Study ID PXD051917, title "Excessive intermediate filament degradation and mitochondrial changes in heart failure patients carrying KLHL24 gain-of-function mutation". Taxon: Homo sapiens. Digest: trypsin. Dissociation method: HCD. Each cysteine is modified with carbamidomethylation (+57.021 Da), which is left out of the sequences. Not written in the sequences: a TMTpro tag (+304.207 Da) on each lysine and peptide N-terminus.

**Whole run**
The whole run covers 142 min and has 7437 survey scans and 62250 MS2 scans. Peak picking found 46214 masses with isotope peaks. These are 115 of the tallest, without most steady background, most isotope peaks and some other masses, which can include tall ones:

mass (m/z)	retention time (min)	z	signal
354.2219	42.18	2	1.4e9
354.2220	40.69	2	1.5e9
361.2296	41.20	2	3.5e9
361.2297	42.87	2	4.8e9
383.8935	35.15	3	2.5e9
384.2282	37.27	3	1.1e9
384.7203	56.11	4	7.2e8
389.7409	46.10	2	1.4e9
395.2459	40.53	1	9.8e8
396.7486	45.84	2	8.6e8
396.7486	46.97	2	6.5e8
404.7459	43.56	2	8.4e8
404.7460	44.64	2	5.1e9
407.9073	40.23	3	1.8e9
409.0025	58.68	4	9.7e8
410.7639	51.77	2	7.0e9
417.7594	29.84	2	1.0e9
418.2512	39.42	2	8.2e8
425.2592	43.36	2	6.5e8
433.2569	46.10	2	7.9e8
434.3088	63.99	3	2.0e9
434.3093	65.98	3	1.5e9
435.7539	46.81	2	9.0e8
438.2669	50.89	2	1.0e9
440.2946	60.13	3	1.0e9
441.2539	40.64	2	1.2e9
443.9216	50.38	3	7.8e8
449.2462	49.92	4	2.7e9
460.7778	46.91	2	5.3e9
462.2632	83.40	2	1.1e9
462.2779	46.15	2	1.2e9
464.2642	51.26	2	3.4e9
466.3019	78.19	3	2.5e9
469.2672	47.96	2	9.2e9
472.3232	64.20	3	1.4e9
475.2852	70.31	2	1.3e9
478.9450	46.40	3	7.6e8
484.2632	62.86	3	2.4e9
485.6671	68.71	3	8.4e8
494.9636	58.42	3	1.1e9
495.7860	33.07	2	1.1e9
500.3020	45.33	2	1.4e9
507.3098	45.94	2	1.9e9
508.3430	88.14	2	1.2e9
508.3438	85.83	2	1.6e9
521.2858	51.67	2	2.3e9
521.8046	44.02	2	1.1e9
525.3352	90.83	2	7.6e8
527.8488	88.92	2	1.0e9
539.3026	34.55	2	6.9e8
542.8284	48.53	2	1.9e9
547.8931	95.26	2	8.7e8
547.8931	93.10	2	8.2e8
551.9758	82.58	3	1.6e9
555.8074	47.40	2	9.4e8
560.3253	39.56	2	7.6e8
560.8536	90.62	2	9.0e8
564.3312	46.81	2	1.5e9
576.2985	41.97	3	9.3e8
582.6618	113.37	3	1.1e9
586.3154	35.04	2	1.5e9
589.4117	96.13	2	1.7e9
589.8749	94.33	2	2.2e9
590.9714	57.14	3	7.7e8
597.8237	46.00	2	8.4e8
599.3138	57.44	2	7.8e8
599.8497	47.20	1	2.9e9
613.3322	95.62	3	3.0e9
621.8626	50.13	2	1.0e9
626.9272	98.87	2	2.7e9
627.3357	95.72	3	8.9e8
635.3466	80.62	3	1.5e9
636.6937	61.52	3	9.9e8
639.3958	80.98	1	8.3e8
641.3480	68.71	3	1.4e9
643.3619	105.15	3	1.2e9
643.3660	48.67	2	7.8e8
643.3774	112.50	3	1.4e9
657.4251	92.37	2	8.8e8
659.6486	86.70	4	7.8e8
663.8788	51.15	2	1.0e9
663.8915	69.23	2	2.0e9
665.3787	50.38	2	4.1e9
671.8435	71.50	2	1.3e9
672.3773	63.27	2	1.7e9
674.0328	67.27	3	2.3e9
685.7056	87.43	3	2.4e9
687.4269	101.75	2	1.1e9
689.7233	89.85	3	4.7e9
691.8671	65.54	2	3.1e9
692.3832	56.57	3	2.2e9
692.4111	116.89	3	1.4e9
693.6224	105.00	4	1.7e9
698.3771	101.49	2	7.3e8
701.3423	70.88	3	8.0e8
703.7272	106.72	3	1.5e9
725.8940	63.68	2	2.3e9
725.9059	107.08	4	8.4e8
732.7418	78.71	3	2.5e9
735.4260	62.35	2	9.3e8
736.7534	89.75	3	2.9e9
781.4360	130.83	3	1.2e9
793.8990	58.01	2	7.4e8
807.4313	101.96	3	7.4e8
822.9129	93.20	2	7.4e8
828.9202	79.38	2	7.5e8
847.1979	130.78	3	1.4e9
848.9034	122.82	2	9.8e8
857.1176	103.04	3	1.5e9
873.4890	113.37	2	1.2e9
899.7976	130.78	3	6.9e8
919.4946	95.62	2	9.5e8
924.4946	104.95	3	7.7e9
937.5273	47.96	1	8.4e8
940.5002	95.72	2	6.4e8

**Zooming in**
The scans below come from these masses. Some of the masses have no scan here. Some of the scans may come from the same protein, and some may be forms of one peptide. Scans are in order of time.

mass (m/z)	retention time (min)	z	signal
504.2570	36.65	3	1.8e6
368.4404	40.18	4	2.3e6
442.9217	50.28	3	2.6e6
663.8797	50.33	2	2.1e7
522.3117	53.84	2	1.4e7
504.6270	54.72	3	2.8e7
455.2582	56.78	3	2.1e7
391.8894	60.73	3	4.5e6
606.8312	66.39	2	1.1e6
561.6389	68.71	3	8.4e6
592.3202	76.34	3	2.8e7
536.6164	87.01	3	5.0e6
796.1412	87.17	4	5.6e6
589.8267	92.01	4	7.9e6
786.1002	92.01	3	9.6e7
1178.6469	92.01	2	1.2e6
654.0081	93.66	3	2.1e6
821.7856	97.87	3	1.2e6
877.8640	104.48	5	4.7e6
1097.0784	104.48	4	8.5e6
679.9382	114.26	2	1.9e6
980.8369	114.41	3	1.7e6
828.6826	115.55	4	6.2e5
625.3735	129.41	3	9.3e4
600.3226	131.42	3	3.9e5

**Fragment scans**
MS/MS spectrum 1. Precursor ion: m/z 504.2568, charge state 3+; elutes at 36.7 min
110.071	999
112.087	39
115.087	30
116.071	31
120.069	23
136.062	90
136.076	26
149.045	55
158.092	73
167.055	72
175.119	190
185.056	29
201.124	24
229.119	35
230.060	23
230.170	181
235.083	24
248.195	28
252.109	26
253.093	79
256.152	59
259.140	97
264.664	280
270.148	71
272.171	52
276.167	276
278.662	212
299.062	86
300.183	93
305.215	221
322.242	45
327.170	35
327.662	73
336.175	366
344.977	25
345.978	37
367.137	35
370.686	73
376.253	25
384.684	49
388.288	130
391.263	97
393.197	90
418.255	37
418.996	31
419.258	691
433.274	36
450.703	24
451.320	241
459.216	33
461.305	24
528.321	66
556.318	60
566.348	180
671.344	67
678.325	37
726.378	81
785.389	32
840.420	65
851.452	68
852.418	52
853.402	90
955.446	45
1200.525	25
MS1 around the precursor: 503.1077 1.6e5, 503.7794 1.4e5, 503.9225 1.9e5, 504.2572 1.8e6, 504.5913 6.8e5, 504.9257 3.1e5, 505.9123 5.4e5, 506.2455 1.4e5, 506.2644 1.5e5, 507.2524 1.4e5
Interpretation: NHDNCDK (99%)
From: Syntaxin-binding protein 3 (STXBP3, O00186)
Assigned peaks: imm. H at 110.071, int HD at 253.093, b2-NH3++ at 270.148, b2++ at 278.662, tag ion at 305.215, b3-H2O++ at 327.170, b3-NH3++ at 327.662, b3++ at 336.175, int HDN at 367.137, b4-NH3++ at 384.684, a1+ at 391.263, b4++ at 393.197, b1+ at 419.258, y1+ at 451.320, a2+ at 528.321, b2+ at 556.318, y2+ at 566.348, b3+ at 671.344, y3+ at 726.378, b4+ at 785.389, y4+ at 840.420, y5+ at 955.446

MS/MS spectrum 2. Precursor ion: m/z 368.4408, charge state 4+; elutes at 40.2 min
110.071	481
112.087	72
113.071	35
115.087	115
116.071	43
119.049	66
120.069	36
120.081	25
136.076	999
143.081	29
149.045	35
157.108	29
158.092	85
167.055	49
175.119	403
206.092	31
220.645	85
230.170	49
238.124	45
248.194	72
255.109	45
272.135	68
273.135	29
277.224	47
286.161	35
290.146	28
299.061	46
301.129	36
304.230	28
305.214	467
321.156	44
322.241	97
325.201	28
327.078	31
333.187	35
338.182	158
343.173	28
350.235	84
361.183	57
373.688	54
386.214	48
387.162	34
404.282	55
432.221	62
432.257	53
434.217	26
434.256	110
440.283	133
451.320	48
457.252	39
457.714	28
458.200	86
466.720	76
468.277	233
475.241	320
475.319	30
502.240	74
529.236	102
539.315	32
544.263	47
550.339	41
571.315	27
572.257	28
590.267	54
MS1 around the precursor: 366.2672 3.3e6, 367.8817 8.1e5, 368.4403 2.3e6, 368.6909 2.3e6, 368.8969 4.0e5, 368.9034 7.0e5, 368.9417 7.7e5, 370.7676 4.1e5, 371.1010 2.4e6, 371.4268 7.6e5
Interpretation: YAADRN[Deamidated]HYR (99%)
From: Y-box-binding protein 1 (YBX1, P67809)
Assigned peaks: imm. H at 110.071, imm. R-NH3 at 112.087, int AA-CO at 115.087, imm. Y at 136.076, int AA at 143.081, y1-H2O+ at 157.108, y1-NH3+ at 158.092, y1+ at 175.119, y3++ at 238.124, int DR at 272.135, int HY-CO at 273.135, int HY at 301.129, tag ion at 305.214, y2-NH3+ at 321.156, y2+ at 338.182, int ADR at 343.173, y5++ at 373.688, int DRN[Deamidated] at 387.162, a1+ at 440.283, y7-H2O++ at 457.714, int ADRN[Deamidated] at 458.200, y7++ at 466.720, b1+ at 468.277, y3+ at 475.241, y8++ at 502.240, b2+ at 539.315, y4-H2O+ at 572.257, y4+ at 590.267

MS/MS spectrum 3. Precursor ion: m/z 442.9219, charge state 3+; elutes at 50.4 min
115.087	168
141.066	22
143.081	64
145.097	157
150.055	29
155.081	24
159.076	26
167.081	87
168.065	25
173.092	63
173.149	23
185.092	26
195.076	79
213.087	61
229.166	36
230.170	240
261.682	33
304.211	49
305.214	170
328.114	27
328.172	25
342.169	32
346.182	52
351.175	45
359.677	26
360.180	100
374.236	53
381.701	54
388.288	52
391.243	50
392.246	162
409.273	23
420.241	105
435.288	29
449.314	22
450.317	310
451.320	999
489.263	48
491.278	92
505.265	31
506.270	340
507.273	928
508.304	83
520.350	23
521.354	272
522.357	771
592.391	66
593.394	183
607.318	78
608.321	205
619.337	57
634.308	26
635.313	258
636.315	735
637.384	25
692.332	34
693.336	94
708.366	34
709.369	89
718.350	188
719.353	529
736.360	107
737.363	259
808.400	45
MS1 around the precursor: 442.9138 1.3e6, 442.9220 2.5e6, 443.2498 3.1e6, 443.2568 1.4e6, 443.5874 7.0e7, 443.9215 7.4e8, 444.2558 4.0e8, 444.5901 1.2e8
Interpretation: DAQADAK (90%)
From: BTB/POZ domain-containing protein KCTD12 (KCTD12, Q96CX2)
Assigned peaks: y2++ at 261.682, tag ion at 305.214, a1+ at 392.246, b1+ at 420.241, y1+ at 451.320, b2+ at 491.278, y2+ at 522.357, b3+ at 619.337, y3+ at 637.384
Probable second peptide in the scan: SDETAAK (3+, m/z 443.92): b2+ at 507.273, y3+ at 593.394, b3+ at 636.315, b4+ at 737.363, b5+ at 808.400

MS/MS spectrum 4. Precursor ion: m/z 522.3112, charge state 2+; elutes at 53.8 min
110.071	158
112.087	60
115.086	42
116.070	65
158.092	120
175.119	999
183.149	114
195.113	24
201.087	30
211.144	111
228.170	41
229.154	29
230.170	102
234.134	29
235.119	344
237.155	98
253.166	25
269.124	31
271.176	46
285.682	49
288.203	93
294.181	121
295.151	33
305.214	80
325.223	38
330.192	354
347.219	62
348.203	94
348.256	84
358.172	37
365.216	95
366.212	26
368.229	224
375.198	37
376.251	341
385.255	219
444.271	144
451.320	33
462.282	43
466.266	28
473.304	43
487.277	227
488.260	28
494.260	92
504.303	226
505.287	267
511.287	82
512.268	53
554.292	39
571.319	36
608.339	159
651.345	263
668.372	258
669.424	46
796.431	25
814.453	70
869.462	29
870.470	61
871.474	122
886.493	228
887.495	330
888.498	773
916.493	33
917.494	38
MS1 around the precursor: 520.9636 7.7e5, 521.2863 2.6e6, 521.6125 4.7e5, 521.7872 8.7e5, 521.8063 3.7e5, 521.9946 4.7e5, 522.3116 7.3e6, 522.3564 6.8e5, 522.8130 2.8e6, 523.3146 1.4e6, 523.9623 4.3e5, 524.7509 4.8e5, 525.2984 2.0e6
Interpretation: APPVAER (90%)
From: Syntaxin-binding protein 3 (STXBP3, O00186)
Assigned peaks: imm. R-NH3 at 112.087, y1-NH3+ at 158.092, y1+ at 175.119, int PPV at 294.181, tag ion at 305.214, a1+ at 348.256, y3-NH3+ at 358.172, int PPVA at 365.216, y3+ at 375.198, b1+ at 376.251, b2+ at 473.304, int PPVAE at 494.260, y5-NH3+ at 554.292, y5+ at 571.319, y6-NH3+ at 651.345, y6+ at 668.372, b4+ at 669.424

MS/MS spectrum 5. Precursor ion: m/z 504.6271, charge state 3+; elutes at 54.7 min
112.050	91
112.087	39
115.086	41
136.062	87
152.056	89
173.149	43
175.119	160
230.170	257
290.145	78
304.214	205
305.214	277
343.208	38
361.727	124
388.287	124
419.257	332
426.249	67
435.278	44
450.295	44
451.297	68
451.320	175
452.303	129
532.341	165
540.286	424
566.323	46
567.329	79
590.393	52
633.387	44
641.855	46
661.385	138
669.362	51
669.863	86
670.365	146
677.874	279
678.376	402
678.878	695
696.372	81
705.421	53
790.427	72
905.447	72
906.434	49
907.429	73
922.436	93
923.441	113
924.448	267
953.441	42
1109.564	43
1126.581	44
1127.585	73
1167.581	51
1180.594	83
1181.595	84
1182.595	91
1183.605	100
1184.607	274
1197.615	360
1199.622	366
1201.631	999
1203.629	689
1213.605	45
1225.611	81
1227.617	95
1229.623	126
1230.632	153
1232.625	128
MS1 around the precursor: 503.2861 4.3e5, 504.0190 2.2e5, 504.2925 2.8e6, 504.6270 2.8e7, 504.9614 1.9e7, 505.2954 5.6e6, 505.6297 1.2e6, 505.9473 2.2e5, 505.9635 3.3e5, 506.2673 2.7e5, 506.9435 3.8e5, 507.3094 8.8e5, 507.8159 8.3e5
Interpretation: NIEEDRK (99%)
From: Cullin-1 (CUL1, Q13616)
Assigned peaks: imm. R-NH3 at 112.087, y2++ at 304.214, tag ion at 305.214, y3++ at 361.727, b1+ at 419.257, y4++ at 426.249, y1+ at 451.320, b2+ at 532.341, y2-NH3+ at 590.393, a3+ at 633.387, b3+ at 661.385, y3-NH3+ at 705.421, b4+ at 790.427, b5+ at 905.447

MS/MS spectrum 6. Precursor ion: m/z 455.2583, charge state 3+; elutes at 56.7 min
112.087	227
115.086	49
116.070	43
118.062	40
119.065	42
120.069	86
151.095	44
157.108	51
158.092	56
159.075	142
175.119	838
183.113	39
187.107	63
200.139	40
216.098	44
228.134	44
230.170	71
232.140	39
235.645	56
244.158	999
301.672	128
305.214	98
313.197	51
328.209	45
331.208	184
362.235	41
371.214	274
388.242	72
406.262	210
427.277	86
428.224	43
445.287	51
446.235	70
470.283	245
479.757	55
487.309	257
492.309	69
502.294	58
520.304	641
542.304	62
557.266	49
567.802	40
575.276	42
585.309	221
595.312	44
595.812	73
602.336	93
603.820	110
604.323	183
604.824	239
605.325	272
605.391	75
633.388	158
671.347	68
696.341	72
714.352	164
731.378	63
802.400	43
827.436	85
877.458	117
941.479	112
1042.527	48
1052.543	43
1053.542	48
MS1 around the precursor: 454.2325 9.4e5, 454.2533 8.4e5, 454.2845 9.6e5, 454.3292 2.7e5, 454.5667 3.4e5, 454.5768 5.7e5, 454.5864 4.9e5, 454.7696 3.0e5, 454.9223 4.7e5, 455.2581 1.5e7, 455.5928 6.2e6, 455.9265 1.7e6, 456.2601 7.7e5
Interpretation: TNLEDVGRR (99%)
From: Elongation factor Ts, mitochondrial (TSFM, P43897)
Assigned peaks: imm. R-NH3 at 112.087, y1-H2O+ at 157.108, y1-NH3+ at 158.092, y1+ at 175.119, int NL-CO at 200.139, int NL at 228.134, y4-NH3++ at 235.645, y4++ at 244.158, y5++ at 301.672, tag ion at 305.214, int VGR at 313.197, y3-NH3+ at 371.214, y3+ at 388.242, b1+ at 406.262, int DVGR at 428.224, y4-NH3+ at 470.283, y8++ at 479.757, y4+ at 487.309, a2+ at 492.309, b2-H2O+ at 502.294, b2+ at 520.304, y5-NH3+ at 585.309, y5+ at 602.336, a3+ at 605.391, b3+ at 633.388, y6-NH3+ at 714.352, y6+ at 731.378, y7-NH3+ at 827.436, b5+ at 877.458, y8-NH3+ at 941.479

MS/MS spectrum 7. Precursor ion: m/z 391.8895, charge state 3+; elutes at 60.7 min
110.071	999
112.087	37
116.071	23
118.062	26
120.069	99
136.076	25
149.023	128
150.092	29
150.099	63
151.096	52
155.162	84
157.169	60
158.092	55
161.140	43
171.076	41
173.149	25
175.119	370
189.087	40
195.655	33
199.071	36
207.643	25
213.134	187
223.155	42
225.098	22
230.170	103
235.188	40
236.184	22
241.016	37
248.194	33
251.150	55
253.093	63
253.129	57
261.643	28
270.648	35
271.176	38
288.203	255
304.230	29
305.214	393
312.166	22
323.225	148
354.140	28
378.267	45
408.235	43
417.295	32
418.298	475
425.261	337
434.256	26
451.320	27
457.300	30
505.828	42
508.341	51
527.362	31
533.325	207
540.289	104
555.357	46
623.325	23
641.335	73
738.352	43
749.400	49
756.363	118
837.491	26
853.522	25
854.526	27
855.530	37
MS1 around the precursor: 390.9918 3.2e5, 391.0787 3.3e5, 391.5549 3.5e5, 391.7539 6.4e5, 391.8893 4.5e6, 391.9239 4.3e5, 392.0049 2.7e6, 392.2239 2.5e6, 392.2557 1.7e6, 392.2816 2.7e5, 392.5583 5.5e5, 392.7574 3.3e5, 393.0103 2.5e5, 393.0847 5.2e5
Interpretation: LDTDHLR (99%)
From: Arf-GAP with Rho-GAP domain, ANK repeat and PH domain-containing protein 1 (ARAP1, Q96P48)
Assigned peaks: imm. H at 110.071, imm. R-NH3 at 112.087, y1-NH3+ at 158.092, y1+ at 175.119, y3++ at 213.134, int HL-CO at 223.155, int DH-CO at 225.098, int HL at 251.150, int DH at 253.093, y4-H2O++ at 261.643, y4++ at 270.648, y2-NH3+ at 271.176, y2+ at 288.203, tag ion at 305.214, y5-H2O++ at 312.166, int TDH at 354.140, y3-NH3+ at 408.235, b1+ at 418.298, y3+ at 425.261, b2+ at 533.325, y4+ at 540.289, y5-H2O+ at 623.325, y5+ at 641.335, y6-H2O+ at 738.352, b4+ at 749.400, y6+ at 756.363

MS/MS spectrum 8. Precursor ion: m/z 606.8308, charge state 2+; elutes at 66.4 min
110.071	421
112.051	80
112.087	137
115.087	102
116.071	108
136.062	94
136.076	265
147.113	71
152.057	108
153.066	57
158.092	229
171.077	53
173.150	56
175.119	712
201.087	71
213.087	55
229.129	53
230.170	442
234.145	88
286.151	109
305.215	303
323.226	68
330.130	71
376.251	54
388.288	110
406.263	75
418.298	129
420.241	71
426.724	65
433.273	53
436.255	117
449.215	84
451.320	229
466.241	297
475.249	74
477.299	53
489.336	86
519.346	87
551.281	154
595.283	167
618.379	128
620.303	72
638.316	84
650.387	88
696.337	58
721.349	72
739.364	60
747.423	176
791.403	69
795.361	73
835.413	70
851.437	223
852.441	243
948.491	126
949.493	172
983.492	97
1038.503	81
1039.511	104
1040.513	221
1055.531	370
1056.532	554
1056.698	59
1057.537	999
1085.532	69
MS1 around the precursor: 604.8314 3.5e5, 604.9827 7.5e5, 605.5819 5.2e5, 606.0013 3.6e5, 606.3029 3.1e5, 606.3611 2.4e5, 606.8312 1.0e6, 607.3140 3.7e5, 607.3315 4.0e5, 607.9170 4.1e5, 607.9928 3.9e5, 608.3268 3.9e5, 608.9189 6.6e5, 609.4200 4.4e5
Interpretation: LAEEYGAR (99%)
From: DNA-binding protein SMUBP-2 (IGHMBP2, P38935)
Assigned peaks: imm. R-NH3 at 112.087, imm. Y at 136.076, y1-NH3+ at 158.092, y1+ at 175.119, y2-NH3+ at 229.129, y3-NH3+ at 286.151, tag ion at 305.215, int AEE at 330.130, b1+ at 418.298, y4-NH3+ at 449.215, y4+ at 466.241, b2+ at 489.336, y5+ at 595.283, b3+ at 618.379, b4+ at 747.423, y7+ at 795.361, b6-H2O+ at 949.493

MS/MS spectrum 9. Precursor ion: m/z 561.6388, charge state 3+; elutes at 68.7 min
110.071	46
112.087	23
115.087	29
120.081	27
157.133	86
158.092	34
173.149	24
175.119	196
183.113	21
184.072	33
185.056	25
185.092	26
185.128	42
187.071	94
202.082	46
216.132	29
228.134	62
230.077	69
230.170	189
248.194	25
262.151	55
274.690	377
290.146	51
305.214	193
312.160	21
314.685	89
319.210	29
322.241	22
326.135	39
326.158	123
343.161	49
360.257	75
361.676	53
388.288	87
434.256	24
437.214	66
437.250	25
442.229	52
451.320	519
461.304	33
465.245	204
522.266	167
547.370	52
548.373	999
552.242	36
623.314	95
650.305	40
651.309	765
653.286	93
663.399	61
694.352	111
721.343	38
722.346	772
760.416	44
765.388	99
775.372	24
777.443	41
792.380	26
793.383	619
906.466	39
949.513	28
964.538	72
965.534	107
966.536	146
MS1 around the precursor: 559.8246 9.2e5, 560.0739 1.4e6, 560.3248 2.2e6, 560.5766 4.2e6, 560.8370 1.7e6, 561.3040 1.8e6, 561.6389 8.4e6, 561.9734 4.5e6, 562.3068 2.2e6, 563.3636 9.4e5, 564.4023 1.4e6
Interpretation: CGEAALNDPK (99%)
From: Cullin-1 (CUL1, Q13616)
Assigned peaks: int AL-CO at 157.133, int AL at 185.128, int GE at 187.071, int ND-CO at 202.082, int LN at 228.134, int ND at 230.077, y2++ at 274.690, tag ion at 305.214, int LND at 343.161, a1+ at 437.250, y1+ at 451.320, b1+ at 465.245, b2+ at 522.266, y2+ at 548.373, a3+ at 623.314, b3+ at 651.309, y3+ at 663.399, a4+ at 694.352, b4+ at 722.346, y4-NH3+ at 760.416, a5+ at 765.388, b5-H2O+ at 775.372, y4+ at 777.443, b5+ at 793.383, b6+ at 906.466

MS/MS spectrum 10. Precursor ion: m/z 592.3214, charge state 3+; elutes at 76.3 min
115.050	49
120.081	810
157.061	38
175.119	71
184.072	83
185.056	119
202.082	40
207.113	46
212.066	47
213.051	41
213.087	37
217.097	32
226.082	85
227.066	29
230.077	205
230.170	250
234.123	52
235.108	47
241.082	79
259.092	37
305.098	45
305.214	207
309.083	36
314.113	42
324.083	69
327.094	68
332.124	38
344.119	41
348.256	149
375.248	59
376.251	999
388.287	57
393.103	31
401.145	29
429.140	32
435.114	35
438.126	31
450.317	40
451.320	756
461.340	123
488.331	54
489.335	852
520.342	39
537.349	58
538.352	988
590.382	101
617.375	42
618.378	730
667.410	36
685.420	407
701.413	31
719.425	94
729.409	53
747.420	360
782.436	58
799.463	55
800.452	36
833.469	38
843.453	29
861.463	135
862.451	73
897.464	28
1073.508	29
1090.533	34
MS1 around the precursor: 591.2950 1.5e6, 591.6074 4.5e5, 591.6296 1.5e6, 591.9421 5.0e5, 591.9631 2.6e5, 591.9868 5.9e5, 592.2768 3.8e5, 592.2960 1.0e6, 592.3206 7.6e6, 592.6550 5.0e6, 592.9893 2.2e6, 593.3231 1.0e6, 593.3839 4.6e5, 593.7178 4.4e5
Interpretation: AIEENN[Deamidated]NFSK (35%) / ALEENN[Deamidated]NFSK (35%) / AIEENNN[Deamidated]FSK (30%)
From: Stathmin (STMN1, P16949) (or a close relative)
Assigned peaks (best match): imm. F at 120.081, int NN[Deamidated]-CO at 202.082, int FS-CO at 207.113, int FS-H2O at 217.097, int NN[Deamidated] at 230.077, int FS at 235.108, int EE-H2O at 241.082, int EE at 259.092, tag ion at 305.214, int NN[Deamidated]N at 344.119, a1+ at 348.256, b1+ at 376.251, y1+ at 451.320, a2+ at 461.340, b2+ at 489.335, y2-H2O+ at 520.342, y2+ at 538.352, a3+ at 590.382, b3+ at 618.378, y3-H2O+ at 667.410, y3+ at 685.420, a4+ at 719.425, b4-H2O+ at 729.409, b4+ at 747.420, y4-NH3+ at 782.436, y4+ at 799.463, a5+ at 833.469, b5-H2O+ at 843.453, b5+ at 861.463, y5-NH3+ at 897.464, b7-NH3+ at 1073.508, b7+ at 1090.533

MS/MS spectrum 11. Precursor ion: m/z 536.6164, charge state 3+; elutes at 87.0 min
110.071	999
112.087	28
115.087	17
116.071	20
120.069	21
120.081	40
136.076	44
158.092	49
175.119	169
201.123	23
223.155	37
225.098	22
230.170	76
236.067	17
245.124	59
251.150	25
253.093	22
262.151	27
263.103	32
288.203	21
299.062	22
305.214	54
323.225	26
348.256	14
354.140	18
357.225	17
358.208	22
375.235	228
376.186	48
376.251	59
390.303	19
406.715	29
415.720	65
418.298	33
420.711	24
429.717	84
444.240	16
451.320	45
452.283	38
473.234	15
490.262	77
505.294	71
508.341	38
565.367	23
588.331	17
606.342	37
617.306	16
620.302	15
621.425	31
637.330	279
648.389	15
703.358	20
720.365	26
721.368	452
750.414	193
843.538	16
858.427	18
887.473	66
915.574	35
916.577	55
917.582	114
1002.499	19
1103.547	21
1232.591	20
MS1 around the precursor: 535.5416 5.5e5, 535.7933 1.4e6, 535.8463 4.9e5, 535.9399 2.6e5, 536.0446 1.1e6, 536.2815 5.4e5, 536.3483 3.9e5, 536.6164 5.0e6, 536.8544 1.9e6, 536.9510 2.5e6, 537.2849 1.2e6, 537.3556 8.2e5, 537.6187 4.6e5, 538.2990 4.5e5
Interpretation: AETDHLFDLSR (99%)
From: DNA methyltransferase 1-associated protein 1 (DMAP1, Q9NPF5)
Assigned peaks: imm. H at 110.071, imm. R-NH3 at 112.087, imm. F at 120.081, y1-NH3+ at 158.092, y1+ at 175.119, int LS at 201.123, int HL-CO at 223.155, int DH-CO at 225.098, y2-NH3+ at 245.124, int HL at 251.150, int DH at 253.093, y2+ at 262.151, int FD at 263.103, tag ion at 305.214, a1+ at 348.256, int TDH at 354.140, y3-H2O+ at 357.225, y3-NH3+ at 358.208, y3+ at 375.235, int LFD at 376.186, b1+ at 376.251, b5-H2O++ at 420.711, b5++ at 429.717, y7++ at 444.240, y4-NH3+ at 473.234, y4+ at 490.262, b2+ at 505.294, b3-H2O+ at 588.331, b3+ at 606.342, b8++ at 617.306, y5-NH3+ at 620.302, y5+ at 637.330, b4-H2O+ at 703.358, b4+ at 721.368, y6+ at 750.414, b5+ at 858.427, y7+ at 887.473, y8+ at 1002.499, y9+ at 1103.547, y10+ at 1232.591

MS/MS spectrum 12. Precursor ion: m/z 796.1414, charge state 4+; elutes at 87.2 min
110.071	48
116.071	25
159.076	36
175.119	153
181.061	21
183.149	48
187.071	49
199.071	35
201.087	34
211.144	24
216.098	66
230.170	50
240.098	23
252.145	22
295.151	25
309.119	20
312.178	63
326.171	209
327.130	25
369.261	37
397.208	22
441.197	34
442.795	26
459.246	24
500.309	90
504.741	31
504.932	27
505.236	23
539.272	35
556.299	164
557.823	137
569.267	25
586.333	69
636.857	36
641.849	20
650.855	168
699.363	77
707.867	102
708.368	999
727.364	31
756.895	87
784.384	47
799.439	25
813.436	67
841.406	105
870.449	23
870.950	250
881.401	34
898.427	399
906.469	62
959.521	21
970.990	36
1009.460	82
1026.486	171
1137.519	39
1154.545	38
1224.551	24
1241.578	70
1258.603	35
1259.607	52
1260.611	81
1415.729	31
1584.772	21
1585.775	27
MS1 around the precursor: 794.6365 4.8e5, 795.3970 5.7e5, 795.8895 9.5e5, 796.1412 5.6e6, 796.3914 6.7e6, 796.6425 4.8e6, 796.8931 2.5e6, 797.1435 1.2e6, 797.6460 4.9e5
Interpretation: KFDDGEDPLDAESQQGGGGNPFHR (99%)
From: DnaJ homolog subfamily C member 3 (DNAJC3, Q13217)
Assigned peaks: imm. H at 110.071, int GE-CO at 159.076, y1+ at 175.119, int PL-CO at 183.149, int GE at 187.071, int AE at 201.087, int PL at 211.144, int SQ at 216.098, y2-NH3+ at 295.151, y2+ at 312.178, int DPL at 326.171, b1++ at 369.261, int PLDA at 397.208, int DPLD at 441.197, b2++ at 442.795, y3+ at 459.246, b3++ at 500.309, y10-NH3++ at 505.236, y4-NH3+ at 539.272, y4+ at 556.299, b4++ at 557.823, y11-NH3++ at 569.267, b5++ at 586.333, b6-H2O++ at 641.849, b6++ at 650.855, b7-H2O++ at 699.363, b7++ at 708.368, y6+ at 727.364, b8++ at 756.895, y7+ at 784.384, b9++ at 813.436, y8+ at 841.406, b10++ at 870.950, y9-NH3+ at 881.401, y9+ at 898.427, b11++ at 906.469, b12++ at 970.990, y10-NH3+ at 1009.460, y10+ at 1026.486, y11-NH3+ at 1137.519, y11+ at 1154.545, y12-NH3+ at 1224.551, y12+ at 1241.578, b7+ at 1415.729

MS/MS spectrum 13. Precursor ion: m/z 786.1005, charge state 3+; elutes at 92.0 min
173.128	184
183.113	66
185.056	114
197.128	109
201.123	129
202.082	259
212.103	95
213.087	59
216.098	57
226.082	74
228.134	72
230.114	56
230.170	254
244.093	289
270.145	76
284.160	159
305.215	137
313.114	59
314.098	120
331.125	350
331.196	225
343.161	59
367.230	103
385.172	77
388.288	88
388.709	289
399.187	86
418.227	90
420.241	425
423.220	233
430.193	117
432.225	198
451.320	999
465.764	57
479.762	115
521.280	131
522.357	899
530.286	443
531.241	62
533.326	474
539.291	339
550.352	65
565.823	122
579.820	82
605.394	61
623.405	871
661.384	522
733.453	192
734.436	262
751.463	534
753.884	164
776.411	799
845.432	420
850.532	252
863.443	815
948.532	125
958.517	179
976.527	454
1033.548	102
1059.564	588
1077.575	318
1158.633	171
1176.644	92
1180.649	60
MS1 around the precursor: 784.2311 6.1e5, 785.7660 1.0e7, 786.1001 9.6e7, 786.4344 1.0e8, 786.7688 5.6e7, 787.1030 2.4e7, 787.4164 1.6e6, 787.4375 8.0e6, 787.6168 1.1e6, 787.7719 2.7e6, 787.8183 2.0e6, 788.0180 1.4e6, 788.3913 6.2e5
Interpretation: DIQDSLTVSNEVQTAK (99%)
From: F-actin-capping protein subunit alpha-2 (CAPZA2, P47755)
Assigned peaks: int SL-CO at 173.128, int SL-H2O at 183.113, int SL at 201.123, int SN at 202.082, int QT-H2O at 212.103, int QD-CO at 216.098, int VQ at 228.134, int QT at 230.114, int QD at 244.093, tag ion at 305.215, int QDS-H2O at 313.114, int QDS at 331.125, int NEV at 343.161, y4-H2O++ at 367.230, b1+ at 420.241, int VSNE at 430.193, y1+ at 451.320, y2+ at 522.357, b2+ at 533.326, y3-H2O+ at 605.394, y3+ at 623.405, b3+ at 661.384, y4-H2O+ at 733.453, y4-NH3+ at 734.436, y4+ at 751.463, b4+ at 776.411, b5-H2O+ at 845.432, y5+ at 850.532, b5+ at 863.443, a6+ at 948.532, b6-H2O+ at 958.517, b6+ at 976.527, b7-H2O+ at 1059.564, b7+ at 1077.575, b8-H2O+ at 1158.633, b8+ at 1176.644, y8+ at 1180.649

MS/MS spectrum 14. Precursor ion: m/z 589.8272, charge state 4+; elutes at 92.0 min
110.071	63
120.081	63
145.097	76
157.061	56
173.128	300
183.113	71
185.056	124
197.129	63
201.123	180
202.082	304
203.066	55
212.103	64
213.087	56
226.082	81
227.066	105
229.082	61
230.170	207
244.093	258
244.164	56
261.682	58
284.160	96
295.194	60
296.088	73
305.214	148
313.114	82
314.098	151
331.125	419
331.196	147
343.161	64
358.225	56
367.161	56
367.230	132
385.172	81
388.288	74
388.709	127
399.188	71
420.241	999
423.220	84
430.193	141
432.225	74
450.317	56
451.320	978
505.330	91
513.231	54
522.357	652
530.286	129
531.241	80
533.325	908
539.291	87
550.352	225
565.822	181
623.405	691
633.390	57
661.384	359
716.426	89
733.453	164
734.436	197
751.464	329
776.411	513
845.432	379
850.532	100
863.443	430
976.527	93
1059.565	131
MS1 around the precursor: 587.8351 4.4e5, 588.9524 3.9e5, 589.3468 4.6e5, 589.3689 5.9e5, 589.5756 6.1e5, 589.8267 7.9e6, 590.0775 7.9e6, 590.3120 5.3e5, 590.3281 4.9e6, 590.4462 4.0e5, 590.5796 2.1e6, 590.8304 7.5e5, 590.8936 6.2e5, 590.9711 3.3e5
The same neutral mass as scan 13, at another charge and at about the same time. Shared peaks include scan 13's b4+, b5+, b6+, y1+, y2+, y3+, y4+ and y5+.
Interpretation: DIQDSLTVSNEVQTAK (99%)
From: F-actin-capping protein subunit alpha-2 (CAPZA2, P47755)
Assigned peaks: int SL-CO at 173.128, int SL-H2O at 183.113, int DS-H2O at 185.056, int SL at 201.123, int SN at 202.082, int DS at 203.066, int QD at 244.093, y2++ at 261.682, tag ion at 305.214, int QDS-H2O at 313.114, int QDS at 331.125, int NEV at 343.161, y4-H2O++ at 367.230, b1+ at 420.241, int VSNE at 430.193, y1+ at 451.320, a2+ at 505.330, y2+ at 522.357, b2+ at 533.325, y3+ at 623.405, a3+ at 633.390, b3+ at 661.384, y4-H2O+ at 733.453, y4-NH3+ at 734.436, y4+ at 751.464, b4+ at 776.411, b5-H2O+ at 845.432, y5+ at 850.532, b5+ at 863.443, b6+ at 976.527, b7-H2O+ at 1059.565

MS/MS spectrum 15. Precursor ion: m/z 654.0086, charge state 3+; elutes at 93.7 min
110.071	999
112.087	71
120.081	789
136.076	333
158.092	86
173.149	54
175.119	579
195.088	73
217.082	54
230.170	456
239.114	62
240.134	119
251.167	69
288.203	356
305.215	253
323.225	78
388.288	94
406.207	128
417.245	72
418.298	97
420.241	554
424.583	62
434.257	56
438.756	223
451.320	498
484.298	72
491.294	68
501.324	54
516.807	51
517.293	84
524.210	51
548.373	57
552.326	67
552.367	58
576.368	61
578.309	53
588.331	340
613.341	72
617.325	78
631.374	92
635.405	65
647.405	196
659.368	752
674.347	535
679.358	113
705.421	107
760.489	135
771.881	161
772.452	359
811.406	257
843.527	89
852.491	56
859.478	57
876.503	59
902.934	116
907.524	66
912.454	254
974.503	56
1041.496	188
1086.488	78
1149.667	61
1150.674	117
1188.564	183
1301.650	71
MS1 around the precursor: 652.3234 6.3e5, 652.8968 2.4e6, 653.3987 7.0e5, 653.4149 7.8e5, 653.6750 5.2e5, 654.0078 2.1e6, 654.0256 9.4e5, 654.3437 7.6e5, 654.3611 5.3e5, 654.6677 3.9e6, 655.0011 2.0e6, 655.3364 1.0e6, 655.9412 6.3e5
Interpretation: DPAALFETHGAEEIR (99%)
From: Conserved oligomeric Golgi complex subunit 1 (COG1, Q8WTW3)
Assigned peaks: imm. H at 110.071, imm. R-NH3 at 112.087, imm. F at 120.081, y1-NH3+ at 158.092, y1+ at 175.119, int HG at 195.088, int TH at 239.114, int PAA at 240.134, y2+ at 288.203, tag ion at 305.215, y7++ at 406.207, y3+ at 417.245, b1+ at 420.241, b2+ at 517.293, b3+ at 588.331, y5+ at 617.325, a4+ at 631.374, b4+ at 659.368, y6+ at 674.347, b5+ at 772.452, y7+ at 811.406, y8+ at 912.454, y9+ at 1041.496, y10+ at 1188.564, y11+ at 1301.650

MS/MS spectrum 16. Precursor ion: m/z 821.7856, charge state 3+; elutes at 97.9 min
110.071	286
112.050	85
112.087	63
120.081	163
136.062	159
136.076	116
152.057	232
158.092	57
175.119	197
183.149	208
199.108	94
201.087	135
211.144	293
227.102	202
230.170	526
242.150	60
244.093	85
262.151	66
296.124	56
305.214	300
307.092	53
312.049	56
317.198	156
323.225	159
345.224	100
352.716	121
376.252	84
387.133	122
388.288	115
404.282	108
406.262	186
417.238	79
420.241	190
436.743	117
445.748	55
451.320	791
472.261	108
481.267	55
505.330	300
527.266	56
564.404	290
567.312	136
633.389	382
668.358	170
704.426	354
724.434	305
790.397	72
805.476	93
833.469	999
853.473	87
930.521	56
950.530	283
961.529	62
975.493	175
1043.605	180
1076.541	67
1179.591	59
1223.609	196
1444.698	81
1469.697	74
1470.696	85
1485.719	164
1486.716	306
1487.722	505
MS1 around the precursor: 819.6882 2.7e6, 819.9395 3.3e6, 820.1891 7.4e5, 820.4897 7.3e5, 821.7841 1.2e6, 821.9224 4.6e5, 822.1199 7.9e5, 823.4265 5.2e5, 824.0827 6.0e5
Interpretation: TVQAEPLIQDNPECLK (99%)
From: Kelch-like protein 7 (KLHL7, Q8IXQ5)
Assigned peaks: tag ion at 305.214, int PEC at 387.133, b1+ at 406.262, y1+ at 451.320, b2+ at 505.330, y2+ at 564.404, int PLIQD at 567.312, b3+ at 633.389, b4+ at 704.426, y3+ at 724.434, a5+ at 805.476, b5+ at 833.469, y4+ at 853.473, b6+ at 930.521, y5+ at 950.530, b7+ at 1043.605, y7+ at 1179.591

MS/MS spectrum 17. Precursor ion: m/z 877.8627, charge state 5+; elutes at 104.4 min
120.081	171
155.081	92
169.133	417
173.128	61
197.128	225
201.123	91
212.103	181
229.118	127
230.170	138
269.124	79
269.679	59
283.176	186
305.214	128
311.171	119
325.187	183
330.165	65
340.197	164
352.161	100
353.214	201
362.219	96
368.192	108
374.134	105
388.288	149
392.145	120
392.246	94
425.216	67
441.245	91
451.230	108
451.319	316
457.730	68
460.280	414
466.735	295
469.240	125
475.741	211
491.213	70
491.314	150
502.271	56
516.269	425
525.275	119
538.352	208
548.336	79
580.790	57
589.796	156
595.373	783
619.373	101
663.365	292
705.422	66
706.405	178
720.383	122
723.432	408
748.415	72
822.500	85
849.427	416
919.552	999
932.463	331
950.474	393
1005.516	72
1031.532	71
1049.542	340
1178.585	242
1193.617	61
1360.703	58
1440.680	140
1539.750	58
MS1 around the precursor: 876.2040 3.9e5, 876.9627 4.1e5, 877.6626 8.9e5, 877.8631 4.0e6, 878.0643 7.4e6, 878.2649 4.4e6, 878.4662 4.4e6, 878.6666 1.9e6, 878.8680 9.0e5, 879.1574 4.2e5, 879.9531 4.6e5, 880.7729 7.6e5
Interpretation: SVGDGETVEFDVVEGEKGAEAANVTGPGGVPVQGSK (99%)
From: Y-box-binding protein 1 (YBX1, P67809)
Assigned peaks: imm. F at 120.081, int GP at 155.081, int VP-CO at 169.133, int TV-CO at 173.128, int VP at 197.128, int TV at 201.123, int GPG at 212.103, int VE at 229.118, int GPGG at 269.124, y2++ at 269.679, tag ion at 305.214, int PGGV at 311.171, int PVQ at 325.187, int ETV at 330.165, y4-H2O++ at 353.214, y4++ at 362.219, int EFD-H2O at 374.134, int EFD at 392.145, b1+ at 392.246, y1+ at 451.319, y6++ at 460.280, int PVQGS at 469.240, int VEFD at 491.213, b2+ at 491.314, y2+ at 538.352, b3+ at 548.336, y3+ at 595.373, int GEK at 619.373, b4+ at 663.365, y4-H2O+ at 705.422, y4-NH3+ at 706.405, b5+ at 720.383, y4+ at 723.432, int EGEK at 748.415, y5+ at 822.500, b6+ at 849.427, y6+ at 919.552, b7-H2O+ at 932.463, b7+ at 950.474, b8-H2O+ at 1031.532, b8+ at 1049.542, b9+ at 1178.585, b17++ at 1193.617, b11+ at 1440.680, b12+ at 1539.750

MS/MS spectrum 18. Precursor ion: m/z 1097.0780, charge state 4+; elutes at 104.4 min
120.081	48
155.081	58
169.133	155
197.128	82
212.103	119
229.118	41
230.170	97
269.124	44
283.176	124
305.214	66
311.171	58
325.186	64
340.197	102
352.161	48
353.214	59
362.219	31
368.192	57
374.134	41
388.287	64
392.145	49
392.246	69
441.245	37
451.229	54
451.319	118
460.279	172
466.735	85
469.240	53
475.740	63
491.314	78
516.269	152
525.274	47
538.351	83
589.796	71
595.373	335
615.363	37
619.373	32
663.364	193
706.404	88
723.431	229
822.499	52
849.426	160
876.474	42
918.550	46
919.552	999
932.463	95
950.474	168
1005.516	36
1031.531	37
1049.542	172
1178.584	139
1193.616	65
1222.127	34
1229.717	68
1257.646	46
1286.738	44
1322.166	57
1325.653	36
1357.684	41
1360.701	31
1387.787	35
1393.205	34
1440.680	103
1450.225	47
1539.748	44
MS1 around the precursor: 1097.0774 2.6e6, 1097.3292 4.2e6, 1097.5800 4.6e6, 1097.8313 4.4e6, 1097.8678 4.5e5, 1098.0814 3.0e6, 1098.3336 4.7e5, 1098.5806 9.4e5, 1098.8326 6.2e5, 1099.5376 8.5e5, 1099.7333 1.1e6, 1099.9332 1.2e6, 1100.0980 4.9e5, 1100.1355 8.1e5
Same neutral mass as scan 17, at another charge and at about the same time. Recurring here: that scan's y1+, y2+, y3+, y4+, y4++, y5+, y6+ and y6++.
Interpretation: SVGDGETVEFDVVEGEKGAEAANVTGPGGVPVQGSK (99%)
From: Y-box-binding protein 1 (YBX1, P67809)
Assigned peaks: imm. F at 120.081, int GP at 155.081, int VP-CO at 169.133, int VP at 197.128, int GPG at 212.103, int VE at 229.118, int GPGG at 269.124, tag ion at 305.214, int PGGV at 311.171, int PVQ at 325.186, y4-H2O++ at 353.214, y4++ at 362.219, int EFD-H2O at 374.134, int EFD at 392.145, b1+ at 392.246, y1+ at 451.319, y6++ at 460.279, int PVQGS at 469.240, b2+ at 491.314, y2+ at 538.351, y3+ at 595.373, y10++ at 615.363, int GEK at 619.373, b4+ at 663.364, y4-NH3+ at 706.404, y4+ at 723.431, y5+ at 822.499, b6+ at 849.426, y6+ at 919.552, b7-H2O+ at 932.463, b7+ at 950.474, b8-H2O+ at 1031.531, b8+ at 1049.542, b9+ at 1178.584, b17++ at 1193.616, b18++ at 1222.127, y10+ at 1229.717, b19++ at 1257.646, y11+ at 1286.738, b20++ at 1322.166, b10+ at 1325.653, b21++ at 1357.684, y12+ at 1387.787, b22++ at 1393.205, b11+ at 1440.680, b23++ at 1450.225, b12+ at 1539.748

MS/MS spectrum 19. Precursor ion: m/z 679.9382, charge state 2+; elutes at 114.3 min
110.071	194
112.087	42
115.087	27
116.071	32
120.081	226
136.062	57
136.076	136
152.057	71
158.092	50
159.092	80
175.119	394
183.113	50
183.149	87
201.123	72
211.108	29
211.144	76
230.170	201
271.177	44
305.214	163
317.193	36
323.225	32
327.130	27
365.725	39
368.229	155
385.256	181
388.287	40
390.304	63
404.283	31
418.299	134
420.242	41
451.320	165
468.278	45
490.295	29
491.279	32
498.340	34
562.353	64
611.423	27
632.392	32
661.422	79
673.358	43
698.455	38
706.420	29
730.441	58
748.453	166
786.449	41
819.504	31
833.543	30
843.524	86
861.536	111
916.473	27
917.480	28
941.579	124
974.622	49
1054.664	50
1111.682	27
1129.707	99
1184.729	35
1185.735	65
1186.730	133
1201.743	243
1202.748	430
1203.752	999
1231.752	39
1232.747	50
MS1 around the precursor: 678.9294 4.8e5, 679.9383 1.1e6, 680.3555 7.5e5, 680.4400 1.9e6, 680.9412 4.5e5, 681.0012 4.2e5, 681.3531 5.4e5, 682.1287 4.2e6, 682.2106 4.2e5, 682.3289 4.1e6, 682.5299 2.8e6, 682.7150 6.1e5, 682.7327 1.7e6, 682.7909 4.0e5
Interpretation: LGSVSLIPLR (99%)
From: Arf-GAP with Rho-GAP domain, ANK repeat and PH domain-containing protein 1 (ARAP1, Q96P48)
Assigned peaks: imm. R-NH3 at 112.087, y1-NH3+ at 158.092, y1+ at 175.119, y2-NH3+ at 271.177, tag ion at 305.214, y3-NH3+ at 368.229, y3+ at 385.256, a1+ at 390.304, b1+ at 418.299, y4+ at 498.340, b3+ at 562.353, y5+ at 611.423, b4+ at 661.422, y6+ at 698.455, b5-H2O+ at 730.441, b5+ at 748.453, a6+ at 833.543, b6-H2O+ at 843.524, b6+ at 861.536, y9+ at 941.579, b7+ at 974.622

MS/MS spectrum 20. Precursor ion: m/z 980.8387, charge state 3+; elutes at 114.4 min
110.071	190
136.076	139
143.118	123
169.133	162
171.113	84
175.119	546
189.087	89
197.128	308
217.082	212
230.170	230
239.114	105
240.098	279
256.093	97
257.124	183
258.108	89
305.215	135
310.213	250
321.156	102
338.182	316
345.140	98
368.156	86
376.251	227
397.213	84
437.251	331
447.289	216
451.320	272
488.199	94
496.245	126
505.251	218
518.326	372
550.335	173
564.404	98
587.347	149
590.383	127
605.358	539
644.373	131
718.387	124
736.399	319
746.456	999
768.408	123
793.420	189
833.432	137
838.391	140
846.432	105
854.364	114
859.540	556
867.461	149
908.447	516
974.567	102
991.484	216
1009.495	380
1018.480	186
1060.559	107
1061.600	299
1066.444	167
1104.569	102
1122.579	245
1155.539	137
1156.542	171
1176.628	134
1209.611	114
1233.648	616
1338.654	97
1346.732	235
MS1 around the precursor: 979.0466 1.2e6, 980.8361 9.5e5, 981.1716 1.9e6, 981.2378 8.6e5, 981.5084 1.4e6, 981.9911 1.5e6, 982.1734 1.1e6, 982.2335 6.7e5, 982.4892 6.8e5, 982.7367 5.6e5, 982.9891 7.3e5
Interpretation: AAASMGDTLSEQQLGDSDIPVIVYR (99%)
From: Arf-GAP with Rho-GAP domain, ANK repeat and PH domain-containing protein 1 (ARAP1, Q96P48)
Assigned peaks: imm. Y at 136.076, int LG-CO at 143.118, int PV-CO at 169.133, int LG at 171.113, y1+ at 175.119, int DT-CO at 189.087, int PV at 197.128, int DT at 217.082, int EQ-H2O at 240.098, int QQ at 257.124, int EQ at 258.108, tag ion at 305.215, int IPV at 310.213, y2-NH3+ at 321.156, y2+ at 338.182, int SEQ at 345.140, b1+ at 376.251, y3+ at 437.251, b2+ at 447.289, b3+ at 518.326, y4+ at 550.335, b4-H2O+ at 587.347, b4+ at 605.358, b5-H2O+ at 718.387, b5+ at 736.399, y6+ at 746.456, b6+ at 793.420, y7+ at 859.540, b7+ at 908.447, y8+ at 974.567, b8-H2O+ at 991.484, b8+ at 1009.495, y9+ at 1061.600, b9-H2O+ at 1104.569, b9+ at 1122.579, y10+ at 1176.628, b10+ at 1209.611, y11+ at 1233.648, b11+ at 1338.654, y12+ at 1346.732

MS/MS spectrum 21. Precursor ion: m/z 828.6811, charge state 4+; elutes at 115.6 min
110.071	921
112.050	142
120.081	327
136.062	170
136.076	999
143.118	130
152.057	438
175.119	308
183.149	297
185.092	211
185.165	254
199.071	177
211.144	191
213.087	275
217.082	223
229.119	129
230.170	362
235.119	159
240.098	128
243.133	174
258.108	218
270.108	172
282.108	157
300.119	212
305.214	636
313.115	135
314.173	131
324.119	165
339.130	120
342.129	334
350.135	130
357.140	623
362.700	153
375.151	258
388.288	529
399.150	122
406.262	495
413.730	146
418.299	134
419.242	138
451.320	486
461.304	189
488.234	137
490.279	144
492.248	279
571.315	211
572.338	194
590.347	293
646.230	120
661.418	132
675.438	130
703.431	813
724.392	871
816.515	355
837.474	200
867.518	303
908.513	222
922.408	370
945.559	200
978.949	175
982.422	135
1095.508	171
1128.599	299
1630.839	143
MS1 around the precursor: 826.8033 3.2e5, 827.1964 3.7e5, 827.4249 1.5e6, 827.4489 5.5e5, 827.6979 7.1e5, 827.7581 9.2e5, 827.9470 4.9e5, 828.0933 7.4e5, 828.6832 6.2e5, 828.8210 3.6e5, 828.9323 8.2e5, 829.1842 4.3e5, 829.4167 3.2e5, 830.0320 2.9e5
Interpretation: TPSLLEQEVKPSTELEYLGPDEND (90%)
From: Solute carrier family 2, facilitated glucose transporter member 4 (SLC2A4, P14672)
Assigned peaks: imm. Y at 136.076, int GPD at 270.108, tag ion at 305.214, int PDE-H2O at 324.119, int PDE at 342.129, int GPDE at 399.150, b1+ at 406.262, b3-H2O+ at 572.338, b3+ at 590.347, y6+ at 646.230, int EVK at 661.418, a4+ at 675.438, b4+ at 703.431, b5+ at 816.515, b10++ at 867.518, b6+ at 945.559

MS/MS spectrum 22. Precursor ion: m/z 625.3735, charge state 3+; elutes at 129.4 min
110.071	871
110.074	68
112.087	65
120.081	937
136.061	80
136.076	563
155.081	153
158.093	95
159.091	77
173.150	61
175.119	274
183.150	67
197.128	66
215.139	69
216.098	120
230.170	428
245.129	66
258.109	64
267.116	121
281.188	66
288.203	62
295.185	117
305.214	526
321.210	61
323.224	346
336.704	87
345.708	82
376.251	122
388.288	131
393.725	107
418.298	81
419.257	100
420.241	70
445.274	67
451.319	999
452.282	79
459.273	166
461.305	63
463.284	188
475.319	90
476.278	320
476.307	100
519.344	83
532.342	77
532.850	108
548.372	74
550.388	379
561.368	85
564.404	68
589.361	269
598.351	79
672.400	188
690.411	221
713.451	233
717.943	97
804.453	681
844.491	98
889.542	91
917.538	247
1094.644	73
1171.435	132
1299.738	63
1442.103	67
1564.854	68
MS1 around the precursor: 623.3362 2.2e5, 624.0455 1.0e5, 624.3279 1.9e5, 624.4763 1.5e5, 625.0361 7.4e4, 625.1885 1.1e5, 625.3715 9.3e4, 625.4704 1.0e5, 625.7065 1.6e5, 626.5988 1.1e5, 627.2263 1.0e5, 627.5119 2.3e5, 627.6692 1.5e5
Interpretation: NGITNLLMYVK (99%)
From: Conserved oligomeric Golgi complex subunit 1 (COG1, Q8WTW3)
Assigned peaks: imm. Y at 136.076, tag ion at 305.214, b1+ at 419.257, y1+ at 451.319, b2+ at 476.278, y2+ at 550.388, a3+ at 561.368, b3+ at 589.361, b4-H2O+ at 672.400, b4+ at 690.411, y3+ at 713.451, b5+ at 804.453, y4+ at 844.491, a6+ at 889.542, b6+ at 917.538

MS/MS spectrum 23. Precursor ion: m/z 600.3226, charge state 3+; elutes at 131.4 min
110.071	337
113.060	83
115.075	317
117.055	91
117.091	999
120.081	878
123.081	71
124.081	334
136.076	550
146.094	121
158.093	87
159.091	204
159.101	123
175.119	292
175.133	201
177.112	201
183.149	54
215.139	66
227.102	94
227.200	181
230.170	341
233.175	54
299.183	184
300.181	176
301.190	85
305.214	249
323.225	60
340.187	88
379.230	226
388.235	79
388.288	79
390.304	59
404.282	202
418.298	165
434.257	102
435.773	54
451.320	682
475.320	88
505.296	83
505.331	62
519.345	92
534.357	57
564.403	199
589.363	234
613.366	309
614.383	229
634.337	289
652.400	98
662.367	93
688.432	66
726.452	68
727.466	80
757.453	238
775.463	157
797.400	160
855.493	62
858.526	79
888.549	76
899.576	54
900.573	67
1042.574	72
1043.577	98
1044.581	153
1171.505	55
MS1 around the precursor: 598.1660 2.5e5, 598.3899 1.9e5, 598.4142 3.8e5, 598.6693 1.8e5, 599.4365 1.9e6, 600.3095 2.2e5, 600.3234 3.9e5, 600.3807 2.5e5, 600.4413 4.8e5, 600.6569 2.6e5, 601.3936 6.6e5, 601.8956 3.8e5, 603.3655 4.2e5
Interpretation: EAEYFELPELVR (99%)
From: BTB/POZ domain-containing protein KCTD12 (KCTD12, Q96CX2)
Assigned peaks: imm. F at 120.081, imm. Y at 136.076, y1-NH3+ at 158.093, y1+ at 175.119, tag ion at 305.214, int ELP at 340.187, b1+ at 434.257, b2+ at 505.296, y5+ at 613.366, b3+ at 634.337, y6+ at 726.452, b4+ at 797.400, y7+ at 855.493
Probable second peptide in the scan: VANVSLLALYK (3+, m/z 600.38): y1+ at 451.320, b2+ at 475.320, b3+ at 589.363, y2+ at 614.383, b4+ at 688.432, y3+ at 727.466, b5+ at 775.463, b6+ at 888.549

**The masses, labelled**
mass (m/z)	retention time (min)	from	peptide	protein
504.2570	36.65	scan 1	NHDNCDK	STXBP3
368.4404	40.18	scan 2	YAADRN[Deamidated]HYR	YBX1
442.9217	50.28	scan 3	DAQADAK	KCTD12
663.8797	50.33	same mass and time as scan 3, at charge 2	DAQADAK	KCTD12
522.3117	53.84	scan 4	APPVAER	STXBP3
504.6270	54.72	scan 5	NIEEDRK	CUL1
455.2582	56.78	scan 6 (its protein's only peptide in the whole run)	TNLEDVGRR	TSFM (rests on one peptide)
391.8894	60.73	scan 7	LDTDHLR	ARAP1
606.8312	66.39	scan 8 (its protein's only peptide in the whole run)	LAEEYGAR	IGHMBP2 (rests on one peptide)
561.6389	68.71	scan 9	CGEAALNDPK	CUL1
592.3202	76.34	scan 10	AIEENN[Deamidated]NFSK (site uncertain)	STMN1 (or a close relative)
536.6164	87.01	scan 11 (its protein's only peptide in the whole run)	AETDHLFDLSR	DMAP1 (rests on one peptide)
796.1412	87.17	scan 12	KFDDGEDPLDAESQQGGGGNPFHR	DNAJC3
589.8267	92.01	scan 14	DIQDSLTVSNEVQTAK	CAPZA2
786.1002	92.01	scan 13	DIQDSLTVSNEVQTAK	CAPZA2
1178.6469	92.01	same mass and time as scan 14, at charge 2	DIQDSLTVSNEVQTAK	CAPZA2
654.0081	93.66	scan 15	DPAALFETHGAEEIR	COG1
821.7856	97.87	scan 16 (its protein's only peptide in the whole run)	TVQAEPLIQDNPECLK	KLHL7 (rests on one peptide)
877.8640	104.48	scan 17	SVGDGETVEFDVVEGEKGAEAANVTGPGGVPVQGSK	YBX1
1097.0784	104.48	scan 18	SVGDGETVEFDVVEGEKGAEAANVTGPGGVPVQGSK	YBX1
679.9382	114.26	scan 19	LGSVSLIPLR	ARAP1
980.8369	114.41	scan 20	AAASMGDTLSEQQLGDSDIPVIVYR	ARAP1
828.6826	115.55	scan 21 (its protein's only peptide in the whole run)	TPSLLEQEVKPSTELEYLGPDEND	SLC2A4 (rests on one peptide)
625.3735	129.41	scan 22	NGITNLLMYVK	COG1
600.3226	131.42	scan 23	EAEYFELPELVR	KCTD12

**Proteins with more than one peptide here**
- Scans 1 and 4: 2 peptides of Syntaxin-binding protein 3 (STXBP3, O00186). These scans cover residues 2-8 and 398-404 of its 592 residues.
- Scans 2, 17 and 18: 2 peptides of Y-box-binding protein 1 (YBX1, P67809). These scans cover residues 102-146 of its 324 residues.
- Scans 3 and 23: 2 peptides of BTB/POZ domain-containing protein KCTD12 (KCTD12, Q96CX2). These scans cover residues 116-127 and 223-229 of its 325 residues.
- Scans 5 and 9: 2 peptides of Cullin-1 (CUL1, Q13616). These scans cover residues 355-364 and 702-708 of its 776 residues.
- Scans 7, 19 and 20: 3 peptides of Arf-GAP with Rho-GAP domain, ANK repeat and PH domain-containing protein 1 (ARAP1, Q96P48). These scans cover residues 352-358, 952-976 and 1417-1426 of its 1450 residues.
- Scans 15 and 22: 2 peptides of Conserved oligomeric Golgi complex subunit 1 (COG1, Q8WTW3). These scans cover residues 17-31 and 364-374 of its 980 residues.